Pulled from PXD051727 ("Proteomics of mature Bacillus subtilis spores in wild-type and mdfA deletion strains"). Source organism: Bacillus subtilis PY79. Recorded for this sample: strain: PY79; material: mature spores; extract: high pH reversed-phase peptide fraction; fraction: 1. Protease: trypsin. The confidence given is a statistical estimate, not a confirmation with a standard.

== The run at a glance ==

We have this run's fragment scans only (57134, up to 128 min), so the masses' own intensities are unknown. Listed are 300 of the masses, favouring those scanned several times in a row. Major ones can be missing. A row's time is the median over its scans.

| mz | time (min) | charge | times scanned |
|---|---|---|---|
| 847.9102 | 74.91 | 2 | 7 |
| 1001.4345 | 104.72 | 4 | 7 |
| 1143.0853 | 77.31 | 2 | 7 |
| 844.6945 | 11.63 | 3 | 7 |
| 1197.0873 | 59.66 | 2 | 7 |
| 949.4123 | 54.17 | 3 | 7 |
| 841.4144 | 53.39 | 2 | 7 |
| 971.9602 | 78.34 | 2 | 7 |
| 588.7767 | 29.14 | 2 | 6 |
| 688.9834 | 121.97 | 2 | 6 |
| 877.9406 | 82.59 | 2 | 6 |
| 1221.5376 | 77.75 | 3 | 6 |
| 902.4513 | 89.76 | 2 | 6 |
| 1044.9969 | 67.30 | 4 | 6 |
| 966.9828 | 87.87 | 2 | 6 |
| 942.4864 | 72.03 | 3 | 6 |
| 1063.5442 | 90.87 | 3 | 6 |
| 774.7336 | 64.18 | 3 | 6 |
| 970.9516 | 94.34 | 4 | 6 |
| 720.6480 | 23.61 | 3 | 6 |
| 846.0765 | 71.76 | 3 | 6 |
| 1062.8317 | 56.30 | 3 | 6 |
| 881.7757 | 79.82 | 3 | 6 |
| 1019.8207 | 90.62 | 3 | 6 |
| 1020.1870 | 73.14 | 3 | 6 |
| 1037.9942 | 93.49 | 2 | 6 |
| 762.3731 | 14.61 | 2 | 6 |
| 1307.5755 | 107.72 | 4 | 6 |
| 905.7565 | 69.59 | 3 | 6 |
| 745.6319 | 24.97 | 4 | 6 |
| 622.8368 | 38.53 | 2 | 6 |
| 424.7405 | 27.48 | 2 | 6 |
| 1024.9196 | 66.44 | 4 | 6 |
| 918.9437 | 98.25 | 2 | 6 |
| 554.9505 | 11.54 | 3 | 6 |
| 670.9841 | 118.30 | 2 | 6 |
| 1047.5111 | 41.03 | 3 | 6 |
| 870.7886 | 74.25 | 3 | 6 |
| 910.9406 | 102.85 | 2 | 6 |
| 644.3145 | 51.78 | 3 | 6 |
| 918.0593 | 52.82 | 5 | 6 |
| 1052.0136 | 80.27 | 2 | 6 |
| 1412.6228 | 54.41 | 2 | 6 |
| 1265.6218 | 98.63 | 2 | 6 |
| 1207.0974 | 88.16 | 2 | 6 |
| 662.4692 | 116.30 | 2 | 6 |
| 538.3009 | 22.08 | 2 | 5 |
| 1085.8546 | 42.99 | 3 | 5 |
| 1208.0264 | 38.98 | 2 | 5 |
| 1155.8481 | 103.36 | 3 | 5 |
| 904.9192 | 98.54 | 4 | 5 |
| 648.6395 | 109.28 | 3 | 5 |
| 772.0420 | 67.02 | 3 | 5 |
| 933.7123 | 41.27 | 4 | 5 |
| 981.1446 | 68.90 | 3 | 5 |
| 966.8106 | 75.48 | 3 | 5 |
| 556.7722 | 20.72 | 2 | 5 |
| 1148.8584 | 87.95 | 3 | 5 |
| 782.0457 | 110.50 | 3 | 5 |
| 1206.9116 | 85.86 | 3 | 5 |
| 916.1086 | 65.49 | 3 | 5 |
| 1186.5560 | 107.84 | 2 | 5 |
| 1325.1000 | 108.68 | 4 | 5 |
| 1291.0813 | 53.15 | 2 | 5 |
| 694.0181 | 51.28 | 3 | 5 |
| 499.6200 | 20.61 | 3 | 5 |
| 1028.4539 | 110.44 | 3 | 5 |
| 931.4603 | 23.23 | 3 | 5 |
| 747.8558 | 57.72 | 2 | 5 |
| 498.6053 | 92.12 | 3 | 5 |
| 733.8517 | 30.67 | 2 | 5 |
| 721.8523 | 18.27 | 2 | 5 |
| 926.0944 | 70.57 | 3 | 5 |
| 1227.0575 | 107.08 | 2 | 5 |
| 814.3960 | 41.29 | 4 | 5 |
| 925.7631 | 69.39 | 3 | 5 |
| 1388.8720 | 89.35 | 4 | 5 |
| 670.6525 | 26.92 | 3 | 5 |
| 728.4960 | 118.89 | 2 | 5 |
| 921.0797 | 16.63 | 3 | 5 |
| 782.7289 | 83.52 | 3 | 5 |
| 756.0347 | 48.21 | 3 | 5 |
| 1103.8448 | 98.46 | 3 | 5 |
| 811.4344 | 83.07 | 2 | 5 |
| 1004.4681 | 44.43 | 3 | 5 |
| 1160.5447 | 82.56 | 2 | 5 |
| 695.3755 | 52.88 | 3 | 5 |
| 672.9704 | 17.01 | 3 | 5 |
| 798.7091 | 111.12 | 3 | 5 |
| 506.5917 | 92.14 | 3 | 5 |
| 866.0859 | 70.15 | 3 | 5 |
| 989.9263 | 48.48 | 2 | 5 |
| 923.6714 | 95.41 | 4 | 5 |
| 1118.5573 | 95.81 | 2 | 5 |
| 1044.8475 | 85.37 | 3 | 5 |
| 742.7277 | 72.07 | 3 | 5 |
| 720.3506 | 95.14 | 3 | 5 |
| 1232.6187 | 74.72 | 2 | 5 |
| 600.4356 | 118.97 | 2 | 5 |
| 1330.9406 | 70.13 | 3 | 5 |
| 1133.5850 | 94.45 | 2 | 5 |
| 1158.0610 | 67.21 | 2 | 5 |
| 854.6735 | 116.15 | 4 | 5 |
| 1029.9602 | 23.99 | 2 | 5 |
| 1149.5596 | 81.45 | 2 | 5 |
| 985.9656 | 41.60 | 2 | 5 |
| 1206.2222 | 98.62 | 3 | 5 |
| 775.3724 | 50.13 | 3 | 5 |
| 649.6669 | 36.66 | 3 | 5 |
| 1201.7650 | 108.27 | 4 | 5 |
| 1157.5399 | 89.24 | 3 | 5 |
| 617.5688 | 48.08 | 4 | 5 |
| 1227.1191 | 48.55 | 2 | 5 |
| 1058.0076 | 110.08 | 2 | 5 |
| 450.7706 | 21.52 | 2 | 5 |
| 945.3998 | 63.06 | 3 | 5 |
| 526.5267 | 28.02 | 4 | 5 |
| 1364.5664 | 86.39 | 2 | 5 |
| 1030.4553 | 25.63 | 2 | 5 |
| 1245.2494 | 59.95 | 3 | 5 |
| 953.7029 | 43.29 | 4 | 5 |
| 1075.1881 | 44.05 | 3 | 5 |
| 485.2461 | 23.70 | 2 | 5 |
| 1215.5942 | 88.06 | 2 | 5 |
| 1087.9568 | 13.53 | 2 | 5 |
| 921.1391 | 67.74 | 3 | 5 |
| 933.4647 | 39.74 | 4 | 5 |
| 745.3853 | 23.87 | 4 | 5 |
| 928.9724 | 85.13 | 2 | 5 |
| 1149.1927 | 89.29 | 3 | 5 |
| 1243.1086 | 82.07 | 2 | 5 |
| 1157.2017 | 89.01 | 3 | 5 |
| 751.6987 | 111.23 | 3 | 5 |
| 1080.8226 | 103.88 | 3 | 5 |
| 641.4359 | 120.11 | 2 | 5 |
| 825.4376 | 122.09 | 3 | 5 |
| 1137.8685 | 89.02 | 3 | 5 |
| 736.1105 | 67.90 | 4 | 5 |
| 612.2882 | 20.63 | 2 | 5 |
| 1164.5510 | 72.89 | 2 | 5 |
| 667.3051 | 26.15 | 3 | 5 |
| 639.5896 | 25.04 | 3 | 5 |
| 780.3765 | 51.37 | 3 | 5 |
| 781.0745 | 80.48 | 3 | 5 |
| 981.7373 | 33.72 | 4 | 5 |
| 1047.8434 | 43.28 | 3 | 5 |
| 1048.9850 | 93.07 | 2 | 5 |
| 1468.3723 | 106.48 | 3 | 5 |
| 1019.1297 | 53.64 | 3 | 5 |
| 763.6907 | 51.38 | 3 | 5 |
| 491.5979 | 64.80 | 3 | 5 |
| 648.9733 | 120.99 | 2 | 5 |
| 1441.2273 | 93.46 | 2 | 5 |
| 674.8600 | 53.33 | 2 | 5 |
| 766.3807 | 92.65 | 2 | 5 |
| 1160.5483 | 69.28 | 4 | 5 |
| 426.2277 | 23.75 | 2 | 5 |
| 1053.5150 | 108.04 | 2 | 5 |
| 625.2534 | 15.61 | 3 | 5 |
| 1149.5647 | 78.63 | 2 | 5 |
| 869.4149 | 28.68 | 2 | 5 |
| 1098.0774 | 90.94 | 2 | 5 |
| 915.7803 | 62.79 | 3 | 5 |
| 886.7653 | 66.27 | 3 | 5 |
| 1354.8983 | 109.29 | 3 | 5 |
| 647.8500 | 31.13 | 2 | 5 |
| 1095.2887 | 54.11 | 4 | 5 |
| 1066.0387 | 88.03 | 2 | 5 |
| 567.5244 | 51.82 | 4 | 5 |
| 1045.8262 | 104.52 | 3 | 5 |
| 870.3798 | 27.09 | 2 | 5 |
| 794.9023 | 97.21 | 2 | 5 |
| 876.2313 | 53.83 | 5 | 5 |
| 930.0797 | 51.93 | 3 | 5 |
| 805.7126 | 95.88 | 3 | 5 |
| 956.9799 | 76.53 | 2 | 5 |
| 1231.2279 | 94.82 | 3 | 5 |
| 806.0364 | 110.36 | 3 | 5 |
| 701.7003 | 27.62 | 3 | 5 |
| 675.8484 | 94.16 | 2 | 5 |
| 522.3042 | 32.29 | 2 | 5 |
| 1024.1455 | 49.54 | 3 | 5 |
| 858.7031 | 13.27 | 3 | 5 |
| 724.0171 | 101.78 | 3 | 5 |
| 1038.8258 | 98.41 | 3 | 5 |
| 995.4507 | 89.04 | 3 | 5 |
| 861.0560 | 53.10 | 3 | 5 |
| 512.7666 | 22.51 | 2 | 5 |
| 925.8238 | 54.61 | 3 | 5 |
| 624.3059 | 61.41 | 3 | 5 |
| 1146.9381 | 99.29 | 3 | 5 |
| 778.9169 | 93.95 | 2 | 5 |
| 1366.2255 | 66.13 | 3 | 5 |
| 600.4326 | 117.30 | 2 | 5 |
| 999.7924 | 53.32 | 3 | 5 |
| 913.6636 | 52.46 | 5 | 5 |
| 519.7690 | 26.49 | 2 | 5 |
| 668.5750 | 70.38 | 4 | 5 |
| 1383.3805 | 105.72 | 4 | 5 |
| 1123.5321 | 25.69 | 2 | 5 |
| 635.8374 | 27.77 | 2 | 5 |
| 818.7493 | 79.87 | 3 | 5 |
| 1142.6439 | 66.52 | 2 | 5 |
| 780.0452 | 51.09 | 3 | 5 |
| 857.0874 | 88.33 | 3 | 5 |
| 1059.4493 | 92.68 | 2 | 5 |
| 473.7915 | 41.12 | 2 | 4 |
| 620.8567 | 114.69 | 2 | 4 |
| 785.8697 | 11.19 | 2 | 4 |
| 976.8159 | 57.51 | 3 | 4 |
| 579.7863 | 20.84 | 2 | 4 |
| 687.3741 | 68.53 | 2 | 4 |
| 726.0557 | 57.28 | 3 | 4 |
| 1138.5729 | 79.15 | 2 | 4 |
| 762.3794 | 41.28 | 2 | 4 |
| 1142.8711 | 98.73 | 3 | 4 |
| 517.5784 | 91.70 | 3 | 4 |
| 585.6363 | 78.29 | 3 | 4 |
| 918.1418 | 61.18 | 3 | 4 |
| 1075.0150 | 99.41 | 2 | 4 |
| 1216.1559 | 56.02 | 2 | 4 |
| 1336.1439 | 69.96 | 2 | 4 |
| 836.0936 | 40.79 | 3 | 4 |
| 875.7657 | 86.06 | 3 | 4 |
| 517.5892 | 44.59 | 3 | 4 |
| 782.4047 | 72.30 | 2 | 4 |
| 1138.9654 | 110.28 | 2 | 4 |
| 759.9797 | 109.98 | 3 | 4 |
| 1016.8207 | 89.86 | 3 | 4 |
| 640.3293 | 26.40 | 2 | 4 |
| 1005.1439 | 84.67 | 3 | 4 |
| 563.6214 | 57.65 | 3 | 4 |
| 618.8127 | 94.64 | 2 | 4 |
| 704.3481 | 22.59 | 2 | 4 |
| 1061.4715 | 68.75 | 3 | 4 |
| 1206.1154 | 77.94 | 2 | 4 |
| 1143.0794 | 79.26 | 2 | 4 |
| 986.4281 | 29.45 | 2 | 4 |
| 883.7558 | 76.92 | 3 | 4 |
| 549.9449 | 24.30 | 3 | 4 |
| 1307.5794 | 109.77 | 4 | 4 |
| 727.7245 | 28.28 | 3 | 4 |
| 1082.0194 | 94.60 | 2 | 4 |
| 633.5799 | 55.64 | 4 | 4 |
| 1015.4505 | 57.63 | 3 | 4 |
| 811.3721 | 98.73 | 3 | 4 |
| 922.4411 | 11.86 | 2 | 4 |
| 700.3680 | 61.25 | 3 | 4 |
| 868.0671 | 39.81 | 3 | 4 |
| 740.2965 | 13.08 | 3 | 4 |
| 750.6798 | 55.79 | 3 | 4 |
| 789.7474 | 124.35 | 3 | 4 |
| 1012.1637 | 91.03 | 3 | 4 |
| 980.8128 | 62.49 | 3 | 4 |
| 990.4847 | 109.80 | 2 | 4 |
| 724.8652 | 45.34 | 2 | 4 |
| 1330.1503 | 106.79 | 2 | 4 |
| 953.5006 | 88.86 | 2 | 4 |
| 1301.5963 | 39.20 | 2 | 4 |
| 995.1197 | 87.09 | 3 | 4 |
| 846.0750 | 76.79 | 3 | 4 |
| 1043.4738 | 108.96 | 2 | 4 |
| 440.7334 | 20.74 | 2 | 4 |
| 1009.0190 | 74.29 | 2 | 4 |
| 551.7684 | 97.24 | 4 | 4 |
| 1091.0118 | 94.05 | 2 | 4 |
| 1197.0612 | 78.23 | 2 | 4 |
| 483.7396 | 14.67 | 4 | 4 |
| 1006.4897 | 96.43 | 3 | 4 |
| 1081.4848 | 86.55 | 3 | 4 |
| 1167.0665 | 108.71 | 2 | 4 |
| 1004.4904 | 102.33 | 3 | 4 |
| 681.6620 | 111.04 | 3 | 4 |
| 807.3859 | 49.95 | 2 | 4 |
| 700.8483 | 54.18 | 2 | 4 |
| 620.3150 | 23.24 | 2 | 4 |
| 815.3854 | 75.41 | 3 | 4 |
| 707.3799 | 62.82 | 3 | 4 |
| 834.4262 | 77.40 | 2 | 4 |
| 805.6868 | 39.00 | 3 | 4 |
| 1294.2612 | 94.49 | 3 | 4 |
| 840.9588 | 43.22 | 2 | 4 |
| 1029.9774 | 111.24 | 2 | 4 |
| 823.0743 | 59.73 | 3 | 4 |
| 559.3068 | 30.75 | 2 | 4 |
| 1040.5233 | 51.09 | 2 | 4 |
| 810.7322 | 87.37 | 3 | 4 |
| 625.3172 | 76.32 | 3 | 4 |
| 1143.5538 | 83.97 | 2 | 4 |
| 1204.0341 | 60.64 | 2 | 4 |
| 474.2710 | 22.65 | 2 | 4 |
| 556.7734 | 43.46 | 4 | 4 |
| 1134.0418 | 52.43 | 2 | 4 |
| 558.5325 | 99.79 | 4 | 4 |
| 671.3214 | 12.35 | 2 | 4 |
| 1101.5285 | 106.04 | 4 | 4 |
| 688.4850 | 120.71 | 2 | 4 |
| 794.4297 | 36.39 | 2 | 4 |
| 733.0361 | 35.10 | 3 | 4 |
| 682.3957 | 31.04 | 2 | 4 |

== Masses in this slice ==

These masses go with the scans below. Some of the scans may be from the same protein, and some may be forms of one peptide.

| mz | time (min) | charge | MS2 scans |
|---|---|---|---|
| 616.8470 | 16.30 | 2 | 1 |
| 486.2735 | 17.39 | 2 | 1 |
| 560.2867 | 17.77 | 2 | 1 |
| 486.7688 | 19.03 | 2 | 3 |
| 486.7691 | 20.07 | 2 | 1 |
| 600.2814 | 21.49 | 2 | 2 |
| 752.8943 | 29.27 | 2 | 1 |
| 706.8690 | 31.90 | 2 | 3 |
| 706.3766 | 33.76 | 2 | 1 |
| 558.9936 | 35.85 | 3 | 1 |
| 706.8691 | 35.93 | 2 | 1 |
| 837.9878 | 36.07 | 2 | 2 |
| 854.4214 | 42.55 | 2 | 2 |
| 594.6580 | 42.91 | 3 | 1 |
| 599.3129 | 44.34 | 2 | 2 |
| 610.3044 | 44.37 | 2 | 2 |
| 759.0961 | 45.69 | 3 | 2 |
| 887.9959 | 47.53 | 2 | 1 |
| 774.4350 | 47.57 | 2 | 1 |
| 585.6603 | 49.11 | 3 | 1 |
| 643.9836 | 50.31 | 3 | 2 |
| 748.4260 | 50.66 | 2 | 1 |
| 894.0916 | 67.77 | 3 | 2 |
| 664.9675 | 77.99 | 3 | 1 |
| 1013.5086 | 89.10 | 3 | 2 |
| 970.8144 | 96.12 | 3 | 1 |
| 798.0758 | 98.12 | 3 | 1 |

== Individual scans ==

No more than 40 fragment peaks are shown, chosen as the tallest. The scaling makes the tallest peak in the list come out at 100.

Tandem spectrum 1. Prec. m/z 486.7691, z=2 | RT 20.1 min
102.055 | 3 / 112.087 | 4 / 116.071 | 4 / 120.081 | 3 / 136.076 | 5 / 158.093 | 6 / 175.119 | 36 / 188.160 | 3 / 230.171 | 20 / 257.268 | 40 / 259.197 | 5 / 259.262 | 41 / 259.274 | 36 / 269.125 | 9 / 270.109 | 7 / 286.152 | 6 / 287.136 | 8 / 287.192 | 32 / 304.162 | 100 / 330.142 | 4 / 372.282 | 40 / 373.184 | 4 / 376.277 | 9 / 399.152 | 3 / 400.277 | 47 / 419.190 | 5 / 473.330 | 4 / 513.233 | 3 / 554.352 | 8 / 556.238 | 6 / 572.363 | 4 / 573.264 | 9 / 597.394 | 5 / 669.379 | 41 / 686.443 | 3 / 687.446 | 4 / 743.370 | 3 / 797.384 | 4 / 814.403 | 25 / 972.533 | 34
What each peak is:
y1: 175.12
y2: 304.16
y3: 419.19
y5: 573.26
y5^2+: 287.14
b1: 287.19
b2: 400.28
b4: 554.35
b5: 669.38
y1-NH3: 158.09
y2-H2O: 286.15
y5-NH3: 556.24
a1: 259.20
a2: 372.28
p: 972.53
internal-PGN(deam): 270.11
internal-PGN(deam)E: 399.15
immonium E: 102.06
immonium R-NH3: 112.09
tag ion: 230.17
Top candidate: (tmt)-GIPGN(deam)ER (0.99)
Protein: Putative aminopeptidase YsdC (ysdC, P94521)

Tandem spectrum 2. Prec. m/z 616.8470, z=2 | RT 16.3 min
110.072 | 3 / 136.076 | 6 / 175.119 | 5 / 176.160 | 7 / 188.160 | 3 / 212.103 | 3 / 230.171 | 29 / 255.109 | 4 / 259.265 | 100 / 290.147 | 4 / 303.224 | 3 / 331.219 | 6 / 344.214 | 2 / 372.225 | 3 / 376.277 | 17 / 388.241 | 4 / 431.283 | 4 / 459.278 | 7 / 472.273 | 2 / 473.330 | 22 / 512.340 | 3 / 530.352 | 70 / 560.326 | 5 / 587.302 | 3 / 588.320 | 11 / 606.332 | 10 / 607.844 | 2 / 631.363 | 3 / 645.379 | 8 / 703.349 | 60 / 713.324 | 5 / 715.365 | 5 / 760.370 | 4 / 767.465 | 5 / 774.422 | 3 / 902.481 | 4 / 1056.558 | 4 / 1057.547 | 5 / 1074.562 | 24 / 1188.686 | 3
What each peak is:
y1: 376.28
y2: 473.33
y3: 530.35
y4: 645.38
y5: 774.42
y7: 902.48
b1: 331.22
b2: 388.24
b3: 459.28
b4: 588.32
b5: 703.35
b6: 760.37
y3-H2O: 512.34
a1: 303.22
a3: 431.28
a4: 560.33
p-H2O^2+: 607.84
tag ion: 230.17
Top candidate: (tmt)-TGAEN(deam)GPK(tmt) (0.99)
Protein: Putative aminopeptidase YsdC (ysdC, P94521)

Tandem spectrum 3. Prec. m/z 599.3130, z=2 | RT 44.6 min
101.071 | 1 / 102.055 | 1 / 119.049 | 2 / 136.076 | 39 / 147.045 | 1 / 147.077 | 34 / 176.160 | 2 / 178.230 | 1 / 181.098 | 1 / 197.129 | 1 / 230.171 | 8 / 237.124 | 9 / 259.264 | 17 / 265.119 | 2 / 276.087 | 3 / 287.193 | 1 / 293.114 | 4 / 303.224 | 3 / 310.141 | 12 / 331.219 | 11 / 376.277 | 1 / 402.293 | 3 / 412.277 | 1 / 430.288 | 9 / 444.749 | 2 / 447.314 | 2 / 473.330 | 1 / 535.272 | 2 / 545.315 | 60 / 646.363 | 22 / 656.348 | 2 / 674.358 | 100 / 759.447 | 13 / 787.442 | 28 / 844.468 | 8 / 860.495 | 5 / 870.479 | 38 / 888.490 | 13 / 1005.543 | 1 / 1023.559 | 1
What each peak is:
y1: 147.08
y2: 310.14
b1: 331.22
b2: 430.29
b3: 545.32
b4: 674.36
b5: 787.44
b6: 888.49
y2-NH3: 293.11
b2-H2O: 412.28
b4-H2O: 656.35
b6-H2O: 870.48
a1: 303.22
a2: 402.29
a4: 646.36
a5: 759.45
a6: 860.50
internal-TY-CO: 237.12
internal-TY: 265.12
immonium Q: 101.07
immonium E: 102.06
immonium Y: 136.08
tag ion: 230.17
Top candidate: (tmt)-TVDEITYQ (0.99)
Protein: Putative aminopeptidase YsdC (ysdC, P94521)

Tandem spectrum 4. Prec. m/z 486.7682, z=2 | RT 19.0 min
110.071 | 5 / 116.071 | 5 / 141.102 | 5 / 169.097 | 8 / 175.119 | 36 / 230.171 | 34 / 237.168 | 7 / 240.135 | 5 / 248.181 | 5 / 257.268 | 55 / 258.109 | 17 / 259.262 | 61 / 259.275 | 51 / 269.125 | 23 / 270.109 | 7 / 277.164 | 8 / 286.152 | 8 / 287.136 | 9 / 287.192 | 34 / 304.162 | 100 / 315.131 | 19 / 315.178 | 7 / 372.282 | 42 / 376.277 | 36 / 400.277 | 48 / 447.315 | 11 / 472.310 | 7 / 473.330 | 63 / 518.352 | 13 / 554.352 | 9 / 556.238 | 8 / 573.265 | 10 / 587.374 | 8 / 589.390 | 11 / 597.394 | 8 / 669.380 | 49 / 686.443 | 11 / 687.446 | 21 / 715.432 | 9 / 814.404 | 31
The same precursor as scan 1. The peaks in common include scan 1's b1, b2, b4, b5, y1, y2, y5 and y5^2+.
What each peak is:
y1: 175.12
y2: 304.16
y5: 573.27
y5^2+: 287.14
b1: 287.19
b2: 400.28
b4: 554.35
b5: 669.38
y2-H2O: 286.15
y5-NH3: 556.24
a2: 372.28
internal-PGN(deam): 270.11
tag ion: 230.17
Top candidate: (tmt)-GIPGN(deam)ER (0.99)
Protein: Putative aminopeptidase YsdC (ysdC, P94521)

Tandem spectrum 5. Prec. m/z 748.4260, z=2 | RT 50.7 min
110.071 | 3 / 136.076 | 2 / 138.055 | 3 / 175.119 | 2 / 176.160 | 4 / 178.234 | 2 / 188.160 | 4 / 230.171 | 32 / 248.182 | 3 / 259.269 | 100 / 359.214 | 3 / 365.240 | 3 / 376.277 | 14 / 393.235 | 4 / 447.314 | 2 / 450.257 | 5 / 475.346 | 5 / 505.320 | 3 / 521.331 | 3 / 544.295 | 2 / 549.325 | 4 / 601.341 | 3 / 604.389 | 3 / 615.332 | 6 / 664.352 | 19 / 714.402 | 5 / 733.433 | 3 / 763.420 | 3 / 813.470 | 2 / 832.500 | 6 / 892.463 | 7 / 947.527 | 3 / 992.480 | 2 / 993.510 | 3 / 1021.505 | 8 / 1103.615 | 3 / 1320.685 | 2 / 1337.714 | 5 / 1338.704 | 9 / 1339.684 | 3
What each peak is:
y1: 376.28
y2: 475.35
y3: 604.39
y4: 733.43
y5: 832.50
y6: 947.53
y8: 1103.62
b1: 393.24
b2: 450.26
b3: 549.33
b4: 664.35
b5: 763.42
b6: 892.46
b7: 1021.51
a1: 365.24
a3: 521.33
a7: 993.51
immonium Y: 136.08
tag ion: 230.17
Top candidate: (tmt)-YGVDVEEVK(tmt) (0.99)
Protein: SpoIVD-associated factor A (safA, O32062)

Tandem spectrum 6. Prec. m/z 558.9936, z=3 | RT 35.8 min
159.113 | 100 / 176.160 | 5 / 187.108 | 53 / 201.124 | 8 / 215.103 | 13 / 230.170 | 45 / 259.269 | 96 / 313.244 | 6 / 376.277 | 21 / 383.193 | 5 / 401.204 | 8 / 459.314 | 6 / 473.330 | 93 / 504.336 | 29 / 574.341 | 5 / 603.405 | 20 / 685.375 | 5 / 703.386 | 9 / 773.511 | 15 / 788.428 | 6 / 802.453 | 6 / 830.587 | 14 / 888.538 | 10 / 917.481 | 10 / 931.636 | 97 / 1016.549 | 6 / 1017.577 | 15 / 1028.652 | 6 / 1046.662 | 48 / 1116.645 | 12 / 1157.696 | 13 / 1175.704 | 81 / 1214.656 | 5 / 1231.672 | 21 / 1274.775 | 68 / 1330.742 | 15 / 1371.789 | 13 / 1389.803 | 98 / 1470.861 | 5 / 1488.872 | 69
What each peak is:
y1: 376.28
y2: 473.33
y3: 830.59
y4: 931.64
y5: 1046.66
y6: 1175.70
y7: 1274.78
y8: 1389.80
y9: 1488.87
b2: 187.11
b4: 401.20
y5-H2O: 1028.65
y6-H2O: 1157.70
y8-H2O: 1371.79
y9-H2O: 1470.86
b4-H2O: 383.19
a2: 159.11
internal-VD: 215.10
internal-TK(tmt): 459.31
internal-DTK(tmt): 574.34
internal-EDTK(tmt): 703.39
tag ion: 230.17
Top candidate: SVVDVEDTK(tmt)PK(tmt) (0.99)
Protein: SpoIVD-associated factor A (safA, O32062)

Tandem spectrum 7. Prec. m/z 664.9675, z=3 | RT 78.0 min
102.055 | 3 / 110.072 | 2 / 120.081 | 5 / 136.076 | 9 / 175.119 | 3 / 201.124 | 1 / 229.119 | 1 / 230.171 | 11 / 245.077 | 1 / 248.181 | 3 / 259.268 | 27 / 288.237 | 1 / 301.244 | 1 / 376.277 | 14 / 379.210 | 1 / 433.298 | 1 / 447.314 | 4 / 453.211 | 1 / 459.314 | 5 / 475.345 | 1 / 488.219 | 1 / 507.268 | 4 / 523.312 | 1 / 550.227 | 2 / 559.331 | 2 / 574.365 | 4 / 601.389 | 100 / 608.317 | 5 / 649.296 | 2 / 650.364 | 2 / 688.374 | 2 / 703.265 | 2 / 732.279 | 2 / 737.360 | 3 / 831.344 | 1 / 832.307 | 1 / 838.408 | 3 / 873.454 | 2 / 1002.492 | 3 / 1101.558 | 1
What each peak is: -
Top candidate: no confident match

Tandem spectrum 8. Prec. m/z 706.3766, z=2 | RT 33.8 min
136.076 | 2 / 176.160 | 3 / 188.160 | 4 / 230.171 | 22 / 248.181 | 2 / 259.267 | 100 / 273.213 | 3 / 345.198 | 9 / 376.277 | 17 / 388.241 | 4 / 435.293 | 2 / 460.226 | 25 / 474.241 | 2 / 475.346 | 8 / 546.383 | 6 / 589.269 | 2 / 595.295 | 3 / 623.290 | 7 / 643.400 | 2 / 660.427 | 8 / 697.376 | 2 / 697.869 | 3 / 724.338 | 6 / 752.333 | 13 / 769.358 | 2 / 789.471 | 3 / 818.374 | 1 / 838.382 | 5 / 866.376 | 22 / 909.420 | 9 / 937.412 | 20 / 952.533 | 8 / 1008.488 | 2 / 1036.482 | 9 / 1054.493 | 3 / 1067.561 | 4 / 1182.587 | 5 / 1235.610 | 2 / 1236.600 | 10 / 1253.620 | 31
What each peak is:
y1: 376.28
y2: 475.35
y3: 546.38
y4: 660.43
y5: 789.47
y6: 952.53
y7: 1067.56
b1: 345.20
b2: 460.23
b3: 623.29
b4: 752.33
b5: 866.38
b6: 937.41
b7: 1036.48
y4-NH3: 643.40
a3: 595.30
a4: 724.34
a5: 838.38
a6: 909.42
a7: 1008.49
p-H2O^2+: 697.38
p-NH3^2+: 697.87
immonium Y: 136.08
tag ion: 230.17
Top candidate: (tmt)-DDYENAVK(tmt) (0.99)
Protein: Putative aminopeptidase YsdC (ysdC, P94521)

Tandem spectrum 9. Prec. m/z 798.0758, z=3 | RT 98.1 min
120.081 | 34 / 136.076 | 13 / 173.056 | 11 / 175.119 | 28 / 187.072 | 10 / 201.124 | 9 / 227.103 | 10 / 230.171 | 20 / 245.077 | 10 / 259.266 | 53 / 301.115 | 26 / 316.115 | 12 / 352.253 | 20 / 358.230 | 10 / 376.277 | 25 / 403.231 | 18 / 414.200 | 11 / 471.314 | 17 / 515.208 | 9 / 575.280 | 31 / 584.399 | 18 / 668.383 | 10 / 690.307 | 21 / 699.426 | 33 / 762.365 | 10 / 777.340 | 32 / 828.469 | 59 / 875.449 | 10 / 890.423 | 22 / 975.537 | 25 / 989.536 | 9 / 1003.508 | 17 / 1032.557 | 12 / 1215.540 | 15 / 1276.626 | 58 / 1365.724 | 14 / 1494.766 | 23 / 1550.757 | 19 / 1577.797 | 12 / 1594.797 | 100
What each peak is:
y1: 175.12
y3: 403.23
y5: 575.28
y6: 690.31
y7: 777.34
y8: 890.42
y9: 1003.51
b1: 358.23
b2: 471.31
b3: 584.40
b4: 699.43
b5: 828.47
b6: 975.54
b7: 1032.56
b9: 1276.63
internal-N(deam)G: 173.06
internal-GE: 187.07
internal-LS: 201.12
internal-DE: 245.08
immonium F: 120.08
tag ion: 230.17
Top candidate: (tmt)-QIIDEFGEDILLSN(deam)GDIDR (0.99)
Protein: Dephospho-CoA kinase (coaE, O34932)

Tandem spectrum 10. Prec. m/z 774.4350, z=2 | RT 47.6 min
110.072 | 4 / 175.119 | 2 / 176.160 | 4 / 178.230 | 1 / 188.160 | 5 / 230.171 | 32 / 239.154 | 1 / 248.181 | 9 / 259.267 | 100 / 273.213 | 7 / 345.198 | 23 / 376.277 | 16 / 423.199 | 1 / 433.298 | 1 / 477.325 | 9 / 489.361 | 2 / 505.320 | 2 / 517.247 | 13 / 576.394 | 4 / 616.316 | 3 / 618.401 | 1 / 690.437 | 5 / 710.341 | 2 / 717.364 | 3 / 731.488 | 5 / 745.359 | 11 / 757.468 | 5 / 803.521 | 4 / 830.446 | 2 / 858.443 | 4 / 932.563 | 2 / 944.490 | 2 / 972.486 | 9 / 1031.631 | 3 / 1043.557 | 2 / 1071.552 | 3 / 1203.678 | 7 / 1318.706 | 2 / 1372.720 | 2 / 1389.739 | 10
What each peak is:
y1: 376.28
y2: 477.33
y3: 576.39
y4: 690.44
y5: 803.52
y6: 932.56
y7: 1031.63
y9: 1203.68
b1: 345.20
b3: 517.25
b4: 616.32
b5: 745.36
b6: 858.44
b7: 972.49
b8: 1071.55
a5: 717.36
a6: 830.45
a7: 944.49
a8: 1043.56
tag ion: 230.17
Top candidate: (tmt)-N(deam)GDVELNVTK(tmt) (0.99)
Protein: Uncharacterized protein YpmS (ypmS, P54179)

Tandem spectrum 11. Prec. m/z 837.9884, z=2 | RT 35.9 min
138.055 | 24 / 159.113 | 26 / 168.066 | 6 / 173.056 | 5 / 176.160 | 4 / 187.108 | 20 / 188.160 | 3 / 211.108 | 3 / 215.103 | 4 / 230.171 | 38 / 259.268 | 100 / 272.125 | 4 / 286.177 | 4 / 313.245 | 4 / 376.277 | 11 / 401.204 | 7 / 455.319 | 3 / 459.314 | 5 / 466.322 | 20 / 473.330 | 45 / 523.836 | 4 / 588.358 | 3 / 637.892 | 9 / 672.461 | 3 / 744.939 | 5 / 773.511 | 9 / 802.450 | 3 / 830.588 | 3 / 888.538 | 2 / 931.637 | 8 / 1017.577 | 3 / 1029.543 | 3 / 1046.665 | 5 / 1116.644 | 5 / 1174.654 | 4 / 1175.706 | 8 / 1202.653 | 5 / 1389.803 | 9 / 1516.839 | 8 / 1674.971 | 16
Same neutral mass as scan 6, at another charge and at about the same time. Recurring here: scan 6's b4, y1, y2, y3, y4, y5, y6 and y8.
What each peak is:
y1: 376.28
y2: 473.33
y3: 830.59
y4: 931.64
y5: 1046.67
y5^2+: 523.84
y6: 1175.71
y6^2+: 588.36
y7^2+: 637.89
y8: 1389.80
y9^2+: 744.94
b2: 187.11
b3: 286.18
b4: 401.20
b9: 1202.65
y2-H2O: 455.32
a2: 159.11
a9: 1174.65
p: 1674.97
tag ion: 230.17
Top candidate: SVVDVEDTK(tmt)PK(tmt) (0.99)
Protein: SpoIVD-associated factor A (safA, O32062)

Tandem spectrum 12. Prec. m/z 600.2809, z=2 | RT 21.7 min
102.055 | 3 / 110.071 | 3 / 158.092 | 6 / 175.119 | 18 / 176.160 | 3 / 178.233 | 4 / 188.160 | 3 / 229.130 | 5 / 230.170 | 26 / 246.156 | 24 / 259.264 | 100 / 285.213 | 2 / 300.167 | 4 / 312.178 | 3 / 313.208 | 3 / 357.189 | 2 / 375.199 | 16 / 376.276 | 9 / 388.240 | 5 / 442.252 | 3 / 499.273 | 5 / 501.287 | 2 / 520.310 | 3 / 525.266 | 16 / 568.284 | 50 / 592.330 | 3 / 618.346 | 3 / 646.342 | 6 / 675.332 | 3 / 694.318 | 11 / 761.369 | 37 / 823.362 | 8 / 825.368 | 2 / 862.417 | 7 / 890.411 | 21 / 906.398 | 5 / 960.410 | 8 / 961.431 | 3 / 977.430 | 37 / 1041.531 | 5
What each peak is:
y1: 175.12
y2: 246.16
y3: 375.20
y6: 694.32
y7: 823.36
b5: 825.37
y1-NH3: 158.09
y2-NH3: 229.13
y3-H2O: 357.19
b2-CH4SO: 442.25
b3-CH4SO: 499.27
b4-CH4SO: 646.34
b5-CH4SO: 761.37
b6-CH4SO: 890.41
p-CH4SO^2+: 568.28
immonium E: 102.06
tag ion: 230.17
Top candidate: (tmt)-M(ox)EGFDEAR (0.99)
Protein: Ribosomal silencing factor RsfS (rsfS, P54457)

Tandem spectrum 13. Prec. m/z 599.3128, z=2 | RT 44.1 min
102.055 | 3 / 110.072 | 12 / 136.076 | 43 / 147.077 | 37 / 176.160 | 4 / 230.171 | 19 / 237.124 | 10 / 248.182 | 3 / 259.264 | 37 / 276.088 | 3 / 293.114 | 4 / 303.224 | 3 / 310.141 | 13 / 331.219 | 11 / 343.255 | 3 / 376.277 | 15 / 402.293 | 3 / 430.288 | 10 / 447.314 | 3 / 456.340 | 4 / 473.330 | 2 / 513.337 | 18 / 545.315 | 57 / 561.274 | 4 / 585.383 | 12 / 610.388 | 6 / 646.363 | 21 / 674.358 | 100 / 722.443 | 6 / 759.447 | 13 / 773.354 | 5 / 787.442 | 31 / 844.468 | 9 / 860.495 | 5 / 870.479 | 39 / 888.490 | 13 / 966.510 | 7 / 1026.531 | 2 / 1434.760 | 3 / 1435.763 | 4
Same precursor as scan 3. The peaks in common include scan 3's b1, b2, b3, b4, b5, b6, y1 and y2.
What each peak is:
y1: 147.08
y2: 310.14
b1: 331.22
b2: 430.29
b3: 545.32
b4: 674.36
b5: 787.44
b6: 888.49
y2-NH3: 293.11
b6-H2O: 870.48
a1: 303.22
a2: 402.29
a4: 646.36
a5: 759.45
a6: 860.50
immonium E: 102.06
immonium Y: 136.08
tag ion: 230.17
Top candidate: (tmt)-TVDEITYQ (0.99)
Protein: Putative aminopeptidase YsdC (ysdC, P94521)

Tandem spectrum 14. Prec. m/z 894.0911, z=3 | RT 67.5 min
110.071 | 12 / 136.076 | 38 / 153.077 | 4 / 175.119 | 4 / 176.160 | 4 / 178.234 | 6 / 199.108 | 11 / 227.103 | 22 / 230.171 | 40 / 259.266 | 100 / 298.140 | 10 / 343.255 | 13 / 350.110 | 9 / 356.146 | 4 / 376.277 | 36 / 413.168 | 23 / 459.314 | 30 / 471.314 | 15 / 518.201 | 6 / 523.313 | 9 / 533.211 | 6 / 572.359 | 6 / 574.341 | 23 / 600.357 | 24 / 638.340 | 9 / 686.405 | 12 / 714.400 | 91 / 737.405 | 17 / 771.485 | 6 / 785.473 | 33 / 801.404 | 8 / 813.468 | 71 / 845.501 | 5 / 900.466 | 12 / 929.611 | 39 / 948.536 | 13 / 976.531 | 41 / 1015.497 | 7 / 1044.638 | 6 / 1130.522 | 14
What each peak is:
y1: 376.28
y2: 523.31
y3: 638.34
y4: 801.40
b1: 343.26
b2: 471.31
b3: 600.36
b4: 714.40
b5: 813.47
b6: 976.53
y2-CH4SO: 459.31
y3-CH4SO: 574.34
y4-CH4SO: 737.41
y5-CH4SO: 900.47
y6-CH4SO: 1015.50
a3: 572.36
a4: 686.41
a5: 785.47
a6: 948.54
internal-PE-CO: 199.11
internal-PE: 227.10
internal-PEA: 298.14
internal-PEAD: 413.17
immonium Y: 136.08
tag ion: 230.17
Top candidate: (tmt)-LQENVYPEADVNDYYDM(ox)K(tmt) (0.90)
Protein: SpoIVD-associated factor A (safA, O32062)

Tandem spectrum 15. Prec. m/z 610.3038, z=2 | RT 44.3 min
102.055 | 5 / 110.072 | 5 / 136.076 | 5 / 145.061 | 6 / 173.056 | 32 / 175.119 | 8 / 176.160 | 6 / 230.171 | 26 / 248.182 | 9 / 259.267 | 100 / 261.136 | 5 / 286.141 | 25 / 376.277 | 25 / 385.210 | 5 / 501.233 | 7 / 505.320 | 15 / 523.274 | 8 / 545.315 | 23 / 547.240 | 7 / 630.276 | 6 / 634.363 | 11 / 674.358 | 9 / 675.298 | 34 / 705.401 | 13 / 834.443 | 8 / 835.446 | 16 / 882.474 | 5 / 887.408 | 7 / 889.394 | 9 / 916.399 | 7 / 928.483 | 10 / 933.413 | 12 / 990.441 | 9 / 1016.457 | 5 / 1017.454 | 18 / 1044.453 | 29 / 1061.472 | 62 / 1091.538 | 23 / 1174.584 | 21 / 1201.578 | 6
What each peak is: -
Top candidate: none found

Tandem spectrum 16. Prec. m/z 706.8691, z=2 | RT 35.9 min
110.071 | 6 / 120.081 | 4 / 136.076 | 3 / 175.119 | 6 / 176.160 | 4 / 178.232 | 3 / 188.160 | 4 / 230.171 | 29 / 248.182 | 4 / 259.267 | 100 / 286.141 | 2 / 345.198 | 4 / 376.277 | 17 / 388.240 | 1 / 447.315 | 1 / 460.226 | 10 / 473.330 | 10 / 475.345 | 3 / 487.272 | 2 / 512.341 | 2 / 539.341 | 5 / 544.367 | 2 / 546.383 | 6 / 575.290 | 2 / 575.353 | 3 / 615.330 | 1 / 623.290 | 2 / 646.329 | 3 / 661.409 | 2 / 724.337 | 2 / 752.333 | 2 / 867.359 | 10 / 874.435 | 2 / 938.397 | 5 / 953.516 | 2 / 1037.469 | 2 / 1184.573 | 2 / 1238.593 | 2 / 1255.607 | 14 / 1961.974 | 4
Relative to scan 8, the neutral mass is about 0.98 Da heavier. Recurring here: that scan's b1, b2, b3, b4, y1, y2 and y3. Moved by the same mass: that scan's b5 to 867.36, b6 to 938.40, b7 to 1037.47, y4 to 661.41, y6 to 953.52.
What each peak is:
y1: 376.28
y2: 475.35
y3: 546.38
y4: 661.41
y6: 953.52
b1: 345.20
b2: 460.23
b3: 623.29
b4: 752.33
b5: 867.36
b6: 938.40
b7: 1037.47
a4: 724.34
internal-N(deam)AV: 286.14
immonium Y: 136.08
tag ion: 230.17
Top candidate: (tmt)-DDYEN(deam)AVK(tmt) (0.99)
Protein: Putative aminopeptidase YsdC (ysdC, P94521)

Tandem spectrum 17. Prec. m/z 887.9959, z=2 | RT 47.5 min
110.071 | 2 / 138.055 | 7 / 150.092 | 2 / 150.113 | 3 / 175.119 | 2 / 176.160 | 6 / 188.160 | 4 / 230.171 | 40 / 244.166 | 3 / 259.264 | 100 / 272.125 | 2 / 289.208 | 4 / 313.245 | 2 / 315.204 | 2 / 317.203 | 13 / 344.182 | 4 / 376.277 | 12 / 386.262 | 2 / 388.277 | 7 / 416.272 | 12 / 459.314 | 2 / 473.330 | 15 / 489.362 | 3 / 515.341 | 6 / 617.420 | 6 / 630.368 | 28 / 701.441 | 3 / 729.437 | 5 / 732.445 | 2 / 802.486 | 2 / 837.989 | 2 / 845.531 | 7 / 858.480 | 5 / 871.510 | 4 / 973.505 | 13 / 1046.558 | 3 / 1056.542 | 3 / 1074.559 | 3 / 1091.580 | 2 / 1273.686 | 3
What each peak is:
y1: 376.28
y2: 473.33
y3: 701.44
y4: 802.49
y6: 1046.56
b1: 317.20
b2: 416.27
b3: 515.34
b4: 630.37
b5: 729.44
b6: 858.48
b7: 973.51
b8: 1074.56
b8-H2O: 1056.54
a1: 289.21
a2: 388.28
tag ion: 230.17
Top candidate: (tmt)-SVVDVEDTK(succ)PK(tmt) (0.90)
Protein: SpoIVD-associated factor A (safA, O32062)

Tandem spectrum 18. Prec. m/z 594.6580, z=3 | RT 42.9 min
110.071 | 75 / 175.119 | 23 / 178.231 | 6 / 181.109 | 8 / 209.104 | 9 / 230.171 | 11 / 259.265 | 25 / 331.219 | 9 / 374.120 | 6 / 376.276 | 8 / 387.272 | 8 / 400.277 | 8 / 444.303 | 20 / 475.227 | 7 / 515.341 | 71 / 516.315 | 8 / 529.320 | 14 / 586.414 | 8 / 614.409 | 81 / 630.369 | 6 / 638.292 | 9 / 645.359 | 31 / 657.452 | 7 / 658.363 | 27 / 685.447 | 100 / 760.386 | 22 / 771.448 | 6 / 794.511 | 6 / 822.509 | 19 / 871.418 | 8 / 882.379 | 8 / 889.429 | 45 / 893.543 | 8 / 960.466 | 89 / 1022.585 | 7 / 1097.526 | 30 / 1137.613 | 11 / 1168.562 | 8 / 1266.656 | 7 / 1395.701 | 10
What each peak is:
y1: 175.12
y3: 387.27
y4: 516.32
y5: 645.36
y6: 760.39
y7: 889.43
y8: 960.47
y9: 1097.53
y10: 1168.56
b1: 331.22
b2: 444.30
b3: 515.34
b4: 614.41
b5: 685.45
b6: 822.51
b7: 893.54
b8: 1022.59
b9: 1137.61
b10: 1266.66
b11: 1395.70
y7-H2O: 871.42
a4: 586.41
a5: 657.45
a6: 794.51
internal-AH-CO: 181.11
internal-AH: 209.10
internal-EDE: 374.12
immonium H: 110.07
tag ion: 230.17
Top candidate: (tmt)-TIAVAHAEDEEVIR (0.99)
Protein: Probable phosphate butyryltransferase (yqiS, P54530)

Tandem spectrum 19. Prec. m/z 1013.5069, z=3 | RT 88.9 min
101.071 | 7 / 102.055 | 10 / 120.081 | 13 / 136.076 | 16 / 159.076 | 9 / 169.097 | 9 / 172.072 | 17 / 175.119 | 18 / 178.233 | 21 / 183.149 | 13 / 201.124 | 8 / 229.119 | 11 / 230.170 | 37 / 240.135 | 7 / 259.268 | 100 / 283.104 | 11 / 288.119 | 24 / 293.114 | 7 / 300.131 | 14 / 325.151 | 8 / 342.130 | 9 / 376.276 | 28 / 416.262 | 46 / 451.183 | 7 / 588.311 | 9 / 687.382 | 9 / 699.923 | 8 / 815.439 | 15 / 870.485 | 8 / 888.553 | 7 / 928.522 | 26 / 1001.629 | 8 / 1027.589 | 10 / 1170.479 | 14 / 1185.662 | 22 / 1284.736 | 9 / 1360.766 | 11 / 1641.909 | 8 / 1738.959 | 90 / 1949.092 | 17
What each peak is:
y1: 376.28
y5: 888.55
y6: 1001.63
b2: 159.08
b3: 288.12
b4: 451.18
y12-CH4SO: 1641.91
y13-CH4SO: 1738.96
y15-CH4SO: 1949.09
immonium E: 102.06
immonium F: 120.08
immonium Y: 136.08
tag ion: 230.17
Top candidate: TGEYVEFEAPLPEDM(ox)AELIENLRK(tmt) (0.85)
Protein: Uncharacterized RNA pseudouridine synthase YlyB (ylyB, Q45480)

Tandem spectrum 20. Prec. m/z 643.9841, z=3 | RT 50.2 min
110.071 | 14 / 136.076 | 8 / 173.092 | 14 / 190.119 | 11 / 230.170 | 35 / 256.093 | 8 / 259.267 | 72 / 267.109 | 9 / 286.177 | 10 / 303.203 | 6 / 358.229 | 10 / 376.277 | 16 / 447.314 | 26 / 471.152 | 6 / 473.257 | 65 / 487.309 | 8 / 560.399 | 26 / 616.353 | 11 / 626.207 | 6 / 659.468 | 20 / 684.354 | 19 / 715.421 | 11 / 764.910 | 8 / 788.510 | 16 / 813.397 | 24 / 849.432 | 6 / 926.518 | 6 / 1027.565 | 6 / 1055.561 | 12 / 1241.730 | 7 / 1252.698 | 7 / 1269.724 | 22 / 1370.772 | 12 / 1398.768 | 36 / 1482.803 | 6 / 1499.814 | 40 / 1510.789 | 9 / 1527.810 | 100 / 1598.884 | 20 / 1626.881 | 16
What each peak is: -
Top candidate: not identified

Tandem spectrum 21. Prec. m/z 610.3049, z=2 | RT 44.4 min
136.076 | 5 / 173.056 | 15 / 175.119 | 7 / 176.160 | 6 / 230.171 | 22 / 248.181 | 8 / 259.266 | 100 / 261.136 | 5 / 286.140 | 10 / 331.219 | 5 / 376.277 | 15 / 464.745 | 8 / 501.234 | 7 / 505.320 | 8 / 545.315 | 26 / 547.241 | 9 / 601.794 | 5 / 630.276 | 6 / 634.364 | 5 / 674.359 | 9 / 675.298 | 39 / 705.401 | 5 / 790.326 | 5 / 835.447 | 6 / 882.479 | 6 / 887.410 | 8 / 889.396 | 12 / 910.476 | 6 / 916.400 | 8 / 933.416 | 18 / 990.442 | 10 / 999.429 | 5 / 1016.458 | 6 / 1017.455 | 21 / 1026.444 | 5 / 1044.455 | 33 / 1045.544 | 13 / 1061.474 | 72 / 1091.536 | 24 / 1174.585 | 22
Relative to scan 3, this peptide measures about 21.98 Da heavier. Shared peaks include that scan's b1 and b3. Moved by the same mass: scan 3's b6 to 910.48.
What each peak is:
y5: 675.30
y6: 790.33
y7: 889.40
b1: 331.22
b3: 545.32
b6: 910.48
a6: 882.48
p-NH3^2+: 601.79
immonium Y: 136.08
tag ion: 230.17
Top candidate: (tmt)-TVDEITYQ, carrying a sodium ion in place of a proton (+21.982 Da) at an undetermined site (0.90)
Protein: Putative aminopeptidase YsdC (ysdC, P94521)

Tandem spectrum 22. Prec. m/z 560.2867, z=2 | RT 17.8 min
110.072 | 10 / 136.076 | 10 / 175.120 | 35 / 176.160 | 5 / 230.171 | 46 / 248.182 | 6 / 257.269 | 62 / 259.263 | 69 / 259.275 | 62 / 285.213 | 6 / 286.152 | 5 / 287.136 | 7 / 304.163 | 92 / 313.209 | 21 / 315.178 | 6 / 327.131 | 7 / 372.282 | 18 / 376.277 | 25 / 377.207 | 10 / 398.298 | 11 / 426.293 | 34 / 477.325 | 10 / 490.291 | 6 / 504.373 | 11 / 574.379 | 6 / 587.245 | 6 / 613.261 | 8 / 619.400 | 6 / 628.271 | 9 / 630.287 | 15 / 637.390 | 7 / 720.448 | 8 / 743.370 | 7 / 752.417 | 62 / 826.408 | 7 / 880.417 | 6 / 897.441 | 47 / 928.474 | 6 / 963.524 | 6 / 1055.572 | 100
What each peak is:
y1: 175.12
y2: 304.16
y5: 630.29
y6: 743.37
b1: 377.21
b2: 490.29
y2-H2O: 286.15
y2-NH3: 287.14
y5-NH3: 613.26
b2-CH4SO: 426.29
b4-CH4SO: 637.39
b5-CH4SO: 752.42
internal-PND: 327.13
tag ion: 230.17
Top candidate: (tmt)-M(ox)IPNDER (0.99)
Protein: Probable queuosine precursor transporter (ypdP, P54163)

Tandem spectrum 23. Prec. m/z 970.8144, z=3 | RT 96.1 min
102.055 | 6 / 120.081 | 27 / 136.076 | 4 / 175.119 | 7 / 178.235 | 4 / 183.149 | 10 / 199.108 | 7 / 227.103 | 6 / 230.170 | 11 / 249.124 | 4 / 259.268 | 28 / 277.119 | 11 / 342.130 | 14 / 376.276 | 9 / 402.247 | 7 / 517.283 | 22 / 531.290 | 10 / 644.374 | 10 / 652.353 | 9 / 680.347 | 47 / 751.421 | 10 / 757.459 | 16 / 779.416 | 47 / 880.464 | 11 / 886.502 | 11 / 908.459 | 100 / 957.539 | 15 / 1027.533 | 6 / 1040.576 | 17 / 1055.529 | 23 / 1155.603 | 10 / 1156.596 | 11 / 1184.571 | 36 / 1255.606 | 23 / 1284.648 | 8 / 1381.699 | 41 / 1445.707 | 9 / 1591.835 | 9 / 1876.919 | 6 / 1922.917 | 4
What each peak is:
y1: 175.12
y3: 402.25
y4: 531.29
y5: 644.37
y6: 757.46
y7: 886.50
y8: 957.54
y12: 1445.71
b3: 517.28
b4: 680.35
b5: 779.42
b6: 908.46
b7: 1055.53
b8: 1184.57
b9: 1255.61
y9-CH4SO: 1040.58
y10-CH4SO: 1155.60
y11-CH4SO: 1284.65
y12-CH4SO: 1381.70
y14-CH4SO: 1591.84
a4: 652.35
a5: 751.42
a6: 880.46
a7: 1027.53
internal-PE-CO: 199.11
internal-PE: 227.10
internal-EF-CO: 249.12
internal-EF: 277.12
internal-PED: 342.13
immonium E: 102.06
immonium F: 120.08
immonium Y: 136.08
tag ion: 230.17
Top candidate: (tmt)-TGEYVEFEAPLPEDM(ox)AELIENLR (0.99)
Protein: Uncharacterized RNA pseudouridine synthase YlyB (ylyB, Q45480)

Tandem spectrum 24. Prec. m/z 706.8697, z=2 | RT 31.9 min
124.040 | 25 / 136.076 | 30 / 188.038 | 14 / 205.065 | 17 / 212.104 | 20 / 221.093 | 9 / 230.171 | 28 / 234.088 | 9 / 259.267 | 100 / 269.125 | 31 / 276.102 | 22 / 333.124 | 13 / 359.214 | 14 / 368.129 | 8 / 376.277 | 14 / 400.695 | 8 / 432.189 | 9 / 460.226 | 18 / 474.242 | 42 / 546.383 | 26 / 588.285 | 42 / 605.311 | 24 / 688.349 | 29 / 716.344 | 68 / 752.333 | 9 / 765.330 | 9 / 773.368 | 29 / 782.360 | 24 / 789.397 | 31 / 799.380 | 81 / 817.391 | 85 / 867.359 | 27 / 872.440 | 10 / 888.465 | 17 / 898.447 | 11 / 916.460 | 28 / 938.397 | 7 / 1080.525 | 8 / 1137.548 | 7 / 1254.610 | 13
The same precursor as scan 16, but 4 min earlier. Recurring here: scan 16's b2, b4, b5, b6, y1 and y3.
What each peak is:
y1: 376.28
y3: 546.38
b2: 460.23
b4: 752.33
b5: 867.36
b6: 938.40
immonium Y: 136.08
tag ion: 230.17
Top candidate: (tmt)-DDYEN(deam)AVK(tmt) (0.75)
Protein: Putative aminopeptidase YsdC (ysdC, P94521), if the peptide is right

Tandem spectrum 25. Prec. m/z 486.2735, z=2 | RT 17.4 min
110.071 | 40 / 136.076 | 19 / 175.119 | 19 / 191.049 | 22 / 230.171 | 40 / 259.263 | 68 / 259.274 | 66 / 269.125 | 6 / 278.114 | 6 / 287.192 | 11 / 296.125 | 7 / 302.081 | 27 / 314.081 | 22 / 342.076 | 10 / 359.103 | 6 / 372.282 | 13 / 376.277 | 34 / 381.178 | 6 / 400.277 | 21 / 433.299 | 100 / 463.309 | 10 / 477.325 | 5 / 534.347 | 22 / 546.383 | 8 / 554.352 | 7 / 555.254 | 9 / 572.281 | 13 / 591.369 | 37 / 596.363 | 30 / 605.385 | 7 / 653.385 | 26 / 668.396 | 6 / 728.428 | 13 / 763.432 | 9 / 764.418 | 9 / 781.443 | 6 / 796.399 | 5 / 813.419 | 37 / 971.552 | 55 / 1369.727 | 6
Compared with scan 4, the neutral mass is about 0.99 Da lighter. The peaks in common include that scan's b1, b2, b4 and y1. Shifted by that mass: scan 4's b5 to 668.40, y5 to 572.28.
What each peak is:
y1: 175.12
y5: 572.28
b1: 287.19
b2: 400.28
b4: 554.35
b5: 668.40
y5-NH3: 555.25
a2: 372.28
p: 971.55
tag ion: 230.17
Top candidate: (tmt)-GIPGNER (0.90)
Protein: Putative aminopeptidase YsdC (ysdC, P94521)

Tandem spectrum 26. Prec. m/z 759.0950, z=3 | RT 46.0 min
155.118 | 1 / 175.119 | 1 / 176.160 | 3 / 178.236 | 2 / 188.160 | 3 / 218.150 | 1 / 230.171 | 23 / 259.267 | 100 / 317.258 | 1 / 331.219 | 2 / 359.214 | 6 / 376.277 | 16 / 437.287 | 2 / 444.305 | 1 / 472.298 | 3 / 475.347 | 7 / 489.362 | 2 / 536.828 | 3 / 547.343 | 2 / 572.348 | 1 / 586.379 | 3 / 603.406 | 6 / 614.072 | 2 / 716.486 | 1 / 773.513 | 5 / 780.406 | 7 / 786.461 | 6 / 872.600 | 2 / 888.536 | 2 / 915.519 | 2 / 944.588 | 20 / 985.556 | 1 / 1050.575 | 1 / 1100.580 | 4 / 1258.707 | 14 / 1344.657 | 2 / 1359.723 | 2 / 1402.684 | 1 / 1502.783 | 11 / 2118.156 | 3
What each peak is:
y1: 376.28
y2: 475.35
y3: 603.41
y4: 716.49
y5: 773.51
y6: 888.54
b1: 359.21
b2: 472.30
b4: 944.59
b5^2+: 536.83
b6^2+: 572.35
b7: 1258.71
b9: 1502.78
b10^2+: 780.41
y3-NH3: 586.38
a1: 331.22
a2: 444.31
tag ion: 230.17
Top candidate: (tmt)-EIK(tmt)DQADEN(deam)GIQVK(tmt) (0.99)
Protein: Ribosomal silencing factor RsfS (rsfS, P54457)

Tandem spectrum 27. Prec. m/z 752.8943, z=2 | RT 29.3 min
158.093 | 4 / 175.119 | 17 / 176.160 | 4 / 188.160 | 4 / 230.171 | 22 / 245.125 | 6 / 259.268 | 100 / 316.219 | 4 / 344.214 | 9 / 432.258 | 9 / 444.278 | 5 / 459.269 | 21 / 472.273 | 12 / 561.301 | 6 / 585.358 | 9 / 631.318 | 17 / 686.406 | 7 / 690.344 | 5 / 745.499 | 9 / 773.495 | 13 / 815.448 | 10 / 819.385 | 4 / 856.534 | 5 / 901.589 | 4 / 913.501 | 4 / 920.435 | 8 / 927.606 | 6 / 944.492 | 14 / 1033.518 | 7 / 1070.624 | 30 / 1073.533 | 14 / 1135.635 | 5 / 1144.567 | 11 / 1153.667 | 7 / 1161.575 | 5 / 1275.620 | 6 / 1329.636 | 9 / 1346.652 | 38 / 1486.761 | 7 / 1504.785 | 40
What each peak is:
y1: 175.12
y4: 432.26
y5: 561.30
y6: 690.34
y7: 819.39
y8: 920.44
y9: 1033.52
y10: 1161.58
b1: 344.21
b2: 472.27
b3: 585.36
b4: 686.41
b5: 815.45
b6: 944.49
b7: 1073.53
b8: 1144.57
y1-NH3: 158.09
y2-NH3: 245.13
a1: 316.22
a2: 444.28
p: 1504.79
tag ion: 230.17
Top candidate: (tmt)-NQLTEEEAVSR (0.99)
Protein: Dephospho-CoA kinase (coaE, O34932)

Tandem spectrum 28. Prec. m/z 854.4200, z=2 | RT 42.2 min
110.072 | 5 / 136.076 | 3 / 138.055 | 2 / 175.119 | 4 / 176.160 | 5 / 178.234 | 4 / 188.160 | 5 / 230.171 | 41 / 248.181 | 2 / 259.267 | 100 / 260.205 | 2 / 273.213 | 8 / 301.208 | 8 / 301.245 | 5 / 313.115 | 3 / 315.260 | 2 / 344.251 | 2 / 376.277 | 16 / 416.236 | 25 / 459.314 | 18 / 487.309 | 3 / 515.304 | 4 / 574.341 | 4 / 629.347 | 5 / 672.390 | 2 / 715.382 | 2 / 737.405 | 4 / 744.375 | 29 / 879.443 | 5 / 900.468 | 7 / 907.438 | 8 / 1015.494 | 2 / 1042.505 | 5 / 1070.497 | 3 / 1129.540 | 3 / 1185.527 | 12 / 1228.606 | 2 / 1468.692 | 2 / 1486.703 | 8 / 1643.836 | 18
What each peak is:
y1: 376.28
b1: 301.21
b2: 416.24
b3: 515.30
b4: 629.35
b5: 744.38
b6: 907.44
b7: 1070.50
b8: 1185.53
y2-CH4SO: 459.31
y3-CH4SO: 574.34
y4-CH4SO: 737.41
y5-CH4SO: 900.47
y6-CH4SO: 1015.49
y7-CH4SO: 1129.54
y8-CH4SO: 1228.61
a1: 273.21
a3: 487.31
a6: 879.44
a7: 1042.51
immonium Y: 136.08
tag ion: 230.17
Top candidate: (tmt)-ADVNDYYDM(ox)K(tmt) (0.99)
Protein: SpoIVD-associated factor A (safA, O32062)

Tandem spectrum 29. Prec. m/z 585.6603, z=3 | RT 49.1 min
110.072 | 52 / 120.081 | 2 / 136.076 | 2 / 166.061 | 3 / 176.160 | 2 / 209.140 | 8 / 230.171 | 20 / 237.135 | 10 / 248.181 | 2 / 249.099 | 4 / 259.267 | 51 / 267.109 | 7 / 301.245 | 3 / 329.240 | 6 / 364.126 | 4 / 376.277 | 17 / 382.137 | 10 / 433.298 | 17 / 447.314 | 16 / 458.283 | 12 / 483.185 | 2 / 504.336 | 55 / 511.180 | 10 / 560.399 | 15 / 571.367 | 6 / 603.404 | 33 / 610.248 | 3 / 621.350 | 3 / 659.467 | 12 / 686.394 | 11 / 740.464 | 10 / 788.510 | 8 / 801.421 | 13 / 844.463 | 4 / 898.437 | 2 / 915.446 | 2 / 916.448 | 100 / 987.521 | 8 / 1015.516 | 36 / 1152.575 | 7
What each peak is:
y1: 376.28
y2: 433.30
y3: 504.34
y4: 603.40
y5: 740.46
b1: 329.24
b2: 458.28
b3: 571.37
b4: 686.39
b5: 801.42
b6: 916.45
b7: 1015.52
b8: 1152.58
b6-H2O: 898.44
a1: 301.25
a7: 987.52
internal-VH-CO: 209.14
internal-VH: 237.14
immonium H: 110.07
tag ion: 230.17
Top candidate: (tmt)-VEIDDDVHVAGK(tmt) (0.99)
Protein: Uncharacterized protein YpmS (ypmS, P54179)

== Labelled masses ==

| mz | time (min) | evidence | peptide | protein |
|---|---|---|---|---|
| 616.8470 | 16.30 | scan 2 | (tmt)-TGAEN(deam)GPK(tmt) | ysdC |
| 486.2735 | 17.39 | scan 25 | (tmt)-GIPGNER | ysdC |
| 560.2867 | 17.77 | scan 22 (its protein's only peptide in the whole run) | (tmt)-M(ox)IPNDER | ypdP (rests on one peptide) |
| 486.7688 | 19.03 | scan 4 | (tmt)-GIPGN(deam)ER | ysdC |
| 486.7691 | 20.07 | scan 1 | (tmt)-GIPGN(deam)ER | ysdC |
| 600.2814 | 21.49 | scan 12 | (tmt)-M(ox)EGFDEAR | rsfS |
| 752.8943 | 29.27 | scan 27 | (tmt)-NQLTEEEAVSR | coaE |
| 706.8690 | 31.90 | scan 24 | (tmt)-DDYEN(deam)AVK(tmt) (uncertain) | ysdC, if the peptide is right |
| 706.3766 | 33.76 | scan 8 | (tmt)-DDYENAVK(tmt) | ysdC |
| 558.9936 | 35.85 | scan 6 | SVVDVEDTK(tmt)PK(tmt) | safA |
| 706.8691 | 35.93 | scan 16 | (tmt)-DDYEN(deam)AVK(tmt) | ysdC |
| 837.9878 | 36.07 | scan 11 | SVVDVEDTK(tmt)PK(tmt) | safA |
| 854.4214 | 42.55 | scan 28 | (tmt)-ADVNDYYDM(ox)K(tmt) | safA |
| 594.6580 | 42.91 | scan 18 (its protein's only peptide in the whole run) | (tmt)-TIAVAHAEDEEVIR | yqiS (rests on one peptide) |
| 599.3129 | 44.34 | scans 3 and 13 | (tmt)-TVDEITYQ | ysdC |
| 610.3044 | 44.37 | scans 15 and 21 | (tmt)-TVDEITYQ with a sodium ion in place of a proton (+21.982 Da) (unlocalised) | ysdC |
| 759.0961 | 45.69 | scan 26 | (tmt)-EIK(tmt)DQADEN(deam)GIQVK(tmt) | rsfS |
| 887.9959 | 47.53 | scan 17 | (tmt)-SVVDVEDTK(succ)PK(tmt) | safA |
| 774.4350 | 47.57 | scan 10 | (tmt)-N(deam)GDVELNVTK(tmt) | ypmS |
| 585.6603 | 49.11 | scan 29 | (tmt)-VEIDDDVHVAGK(tmt) | ypmS |
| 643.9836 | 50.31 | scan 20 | not assigned | - |
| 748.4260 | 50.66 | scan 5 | (tmt)-YGVDVEEVK(tmt) | safA |
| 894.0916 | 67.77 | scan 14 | (tmt)-LQENVYPEADVNDYYDM(ox)K(tmt) | safA |
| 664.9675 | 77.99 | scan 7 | not assigned | - |
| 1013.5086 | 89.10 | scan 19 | TGEYVEFEAPLPEDM(ox)AELIENLRK(tmt) | ylyB |
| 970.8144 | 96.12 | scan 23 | (tmt)-TGEYVEFEAPLPEDM(ox)AELIENLR | ylyB |
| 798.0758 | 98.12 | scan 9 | (tmt)-QIIDEFGEDILLSN(deam)GDIDR | coaE |

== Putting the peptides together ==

- Scans 1, 2, 3, 4, 8, 13, 16, 21 and 25: 4 peptides of Putative aminopeptidase YsdC (ysdC, P94521). These scans cover residues 19-25, 55-62, 334-341 and 354-361 of its 361 residues. Scan 24 may belong here too.
- Scans 5, 6, 11, 14, 17 and 28: 4 peptides of SpoIVD-associated factor A (safA, O32062). These scans cover residues 19-27, 82-92 and 106-123 of its 387 residues.
- Scans 9 and 27: 2 peptides of Dephospho-CoA kinase (coaE, O34932). These scans cover residues 49-67 and 148-158 of its 197 residues.
- Scans 10 and 29: 2 peptides of Uncharacterized protein YpmS (ypmS, P54179). These scans cover residues 74-85 and 106-115 of its 187 residues.
- Scans 12 and 26: 2 peptides of Ribosomal silencing factor RsfS (rsfS, P54457). These scans cover residues 54-67 and 69-76 of its 118 residues.
- Scans 19 and 23: 2 peptides of Uncharacterized RNA pseudouridine synthase YlyB (ylyB, Q45480). These scans cover residues 278-301 of its 303 residues.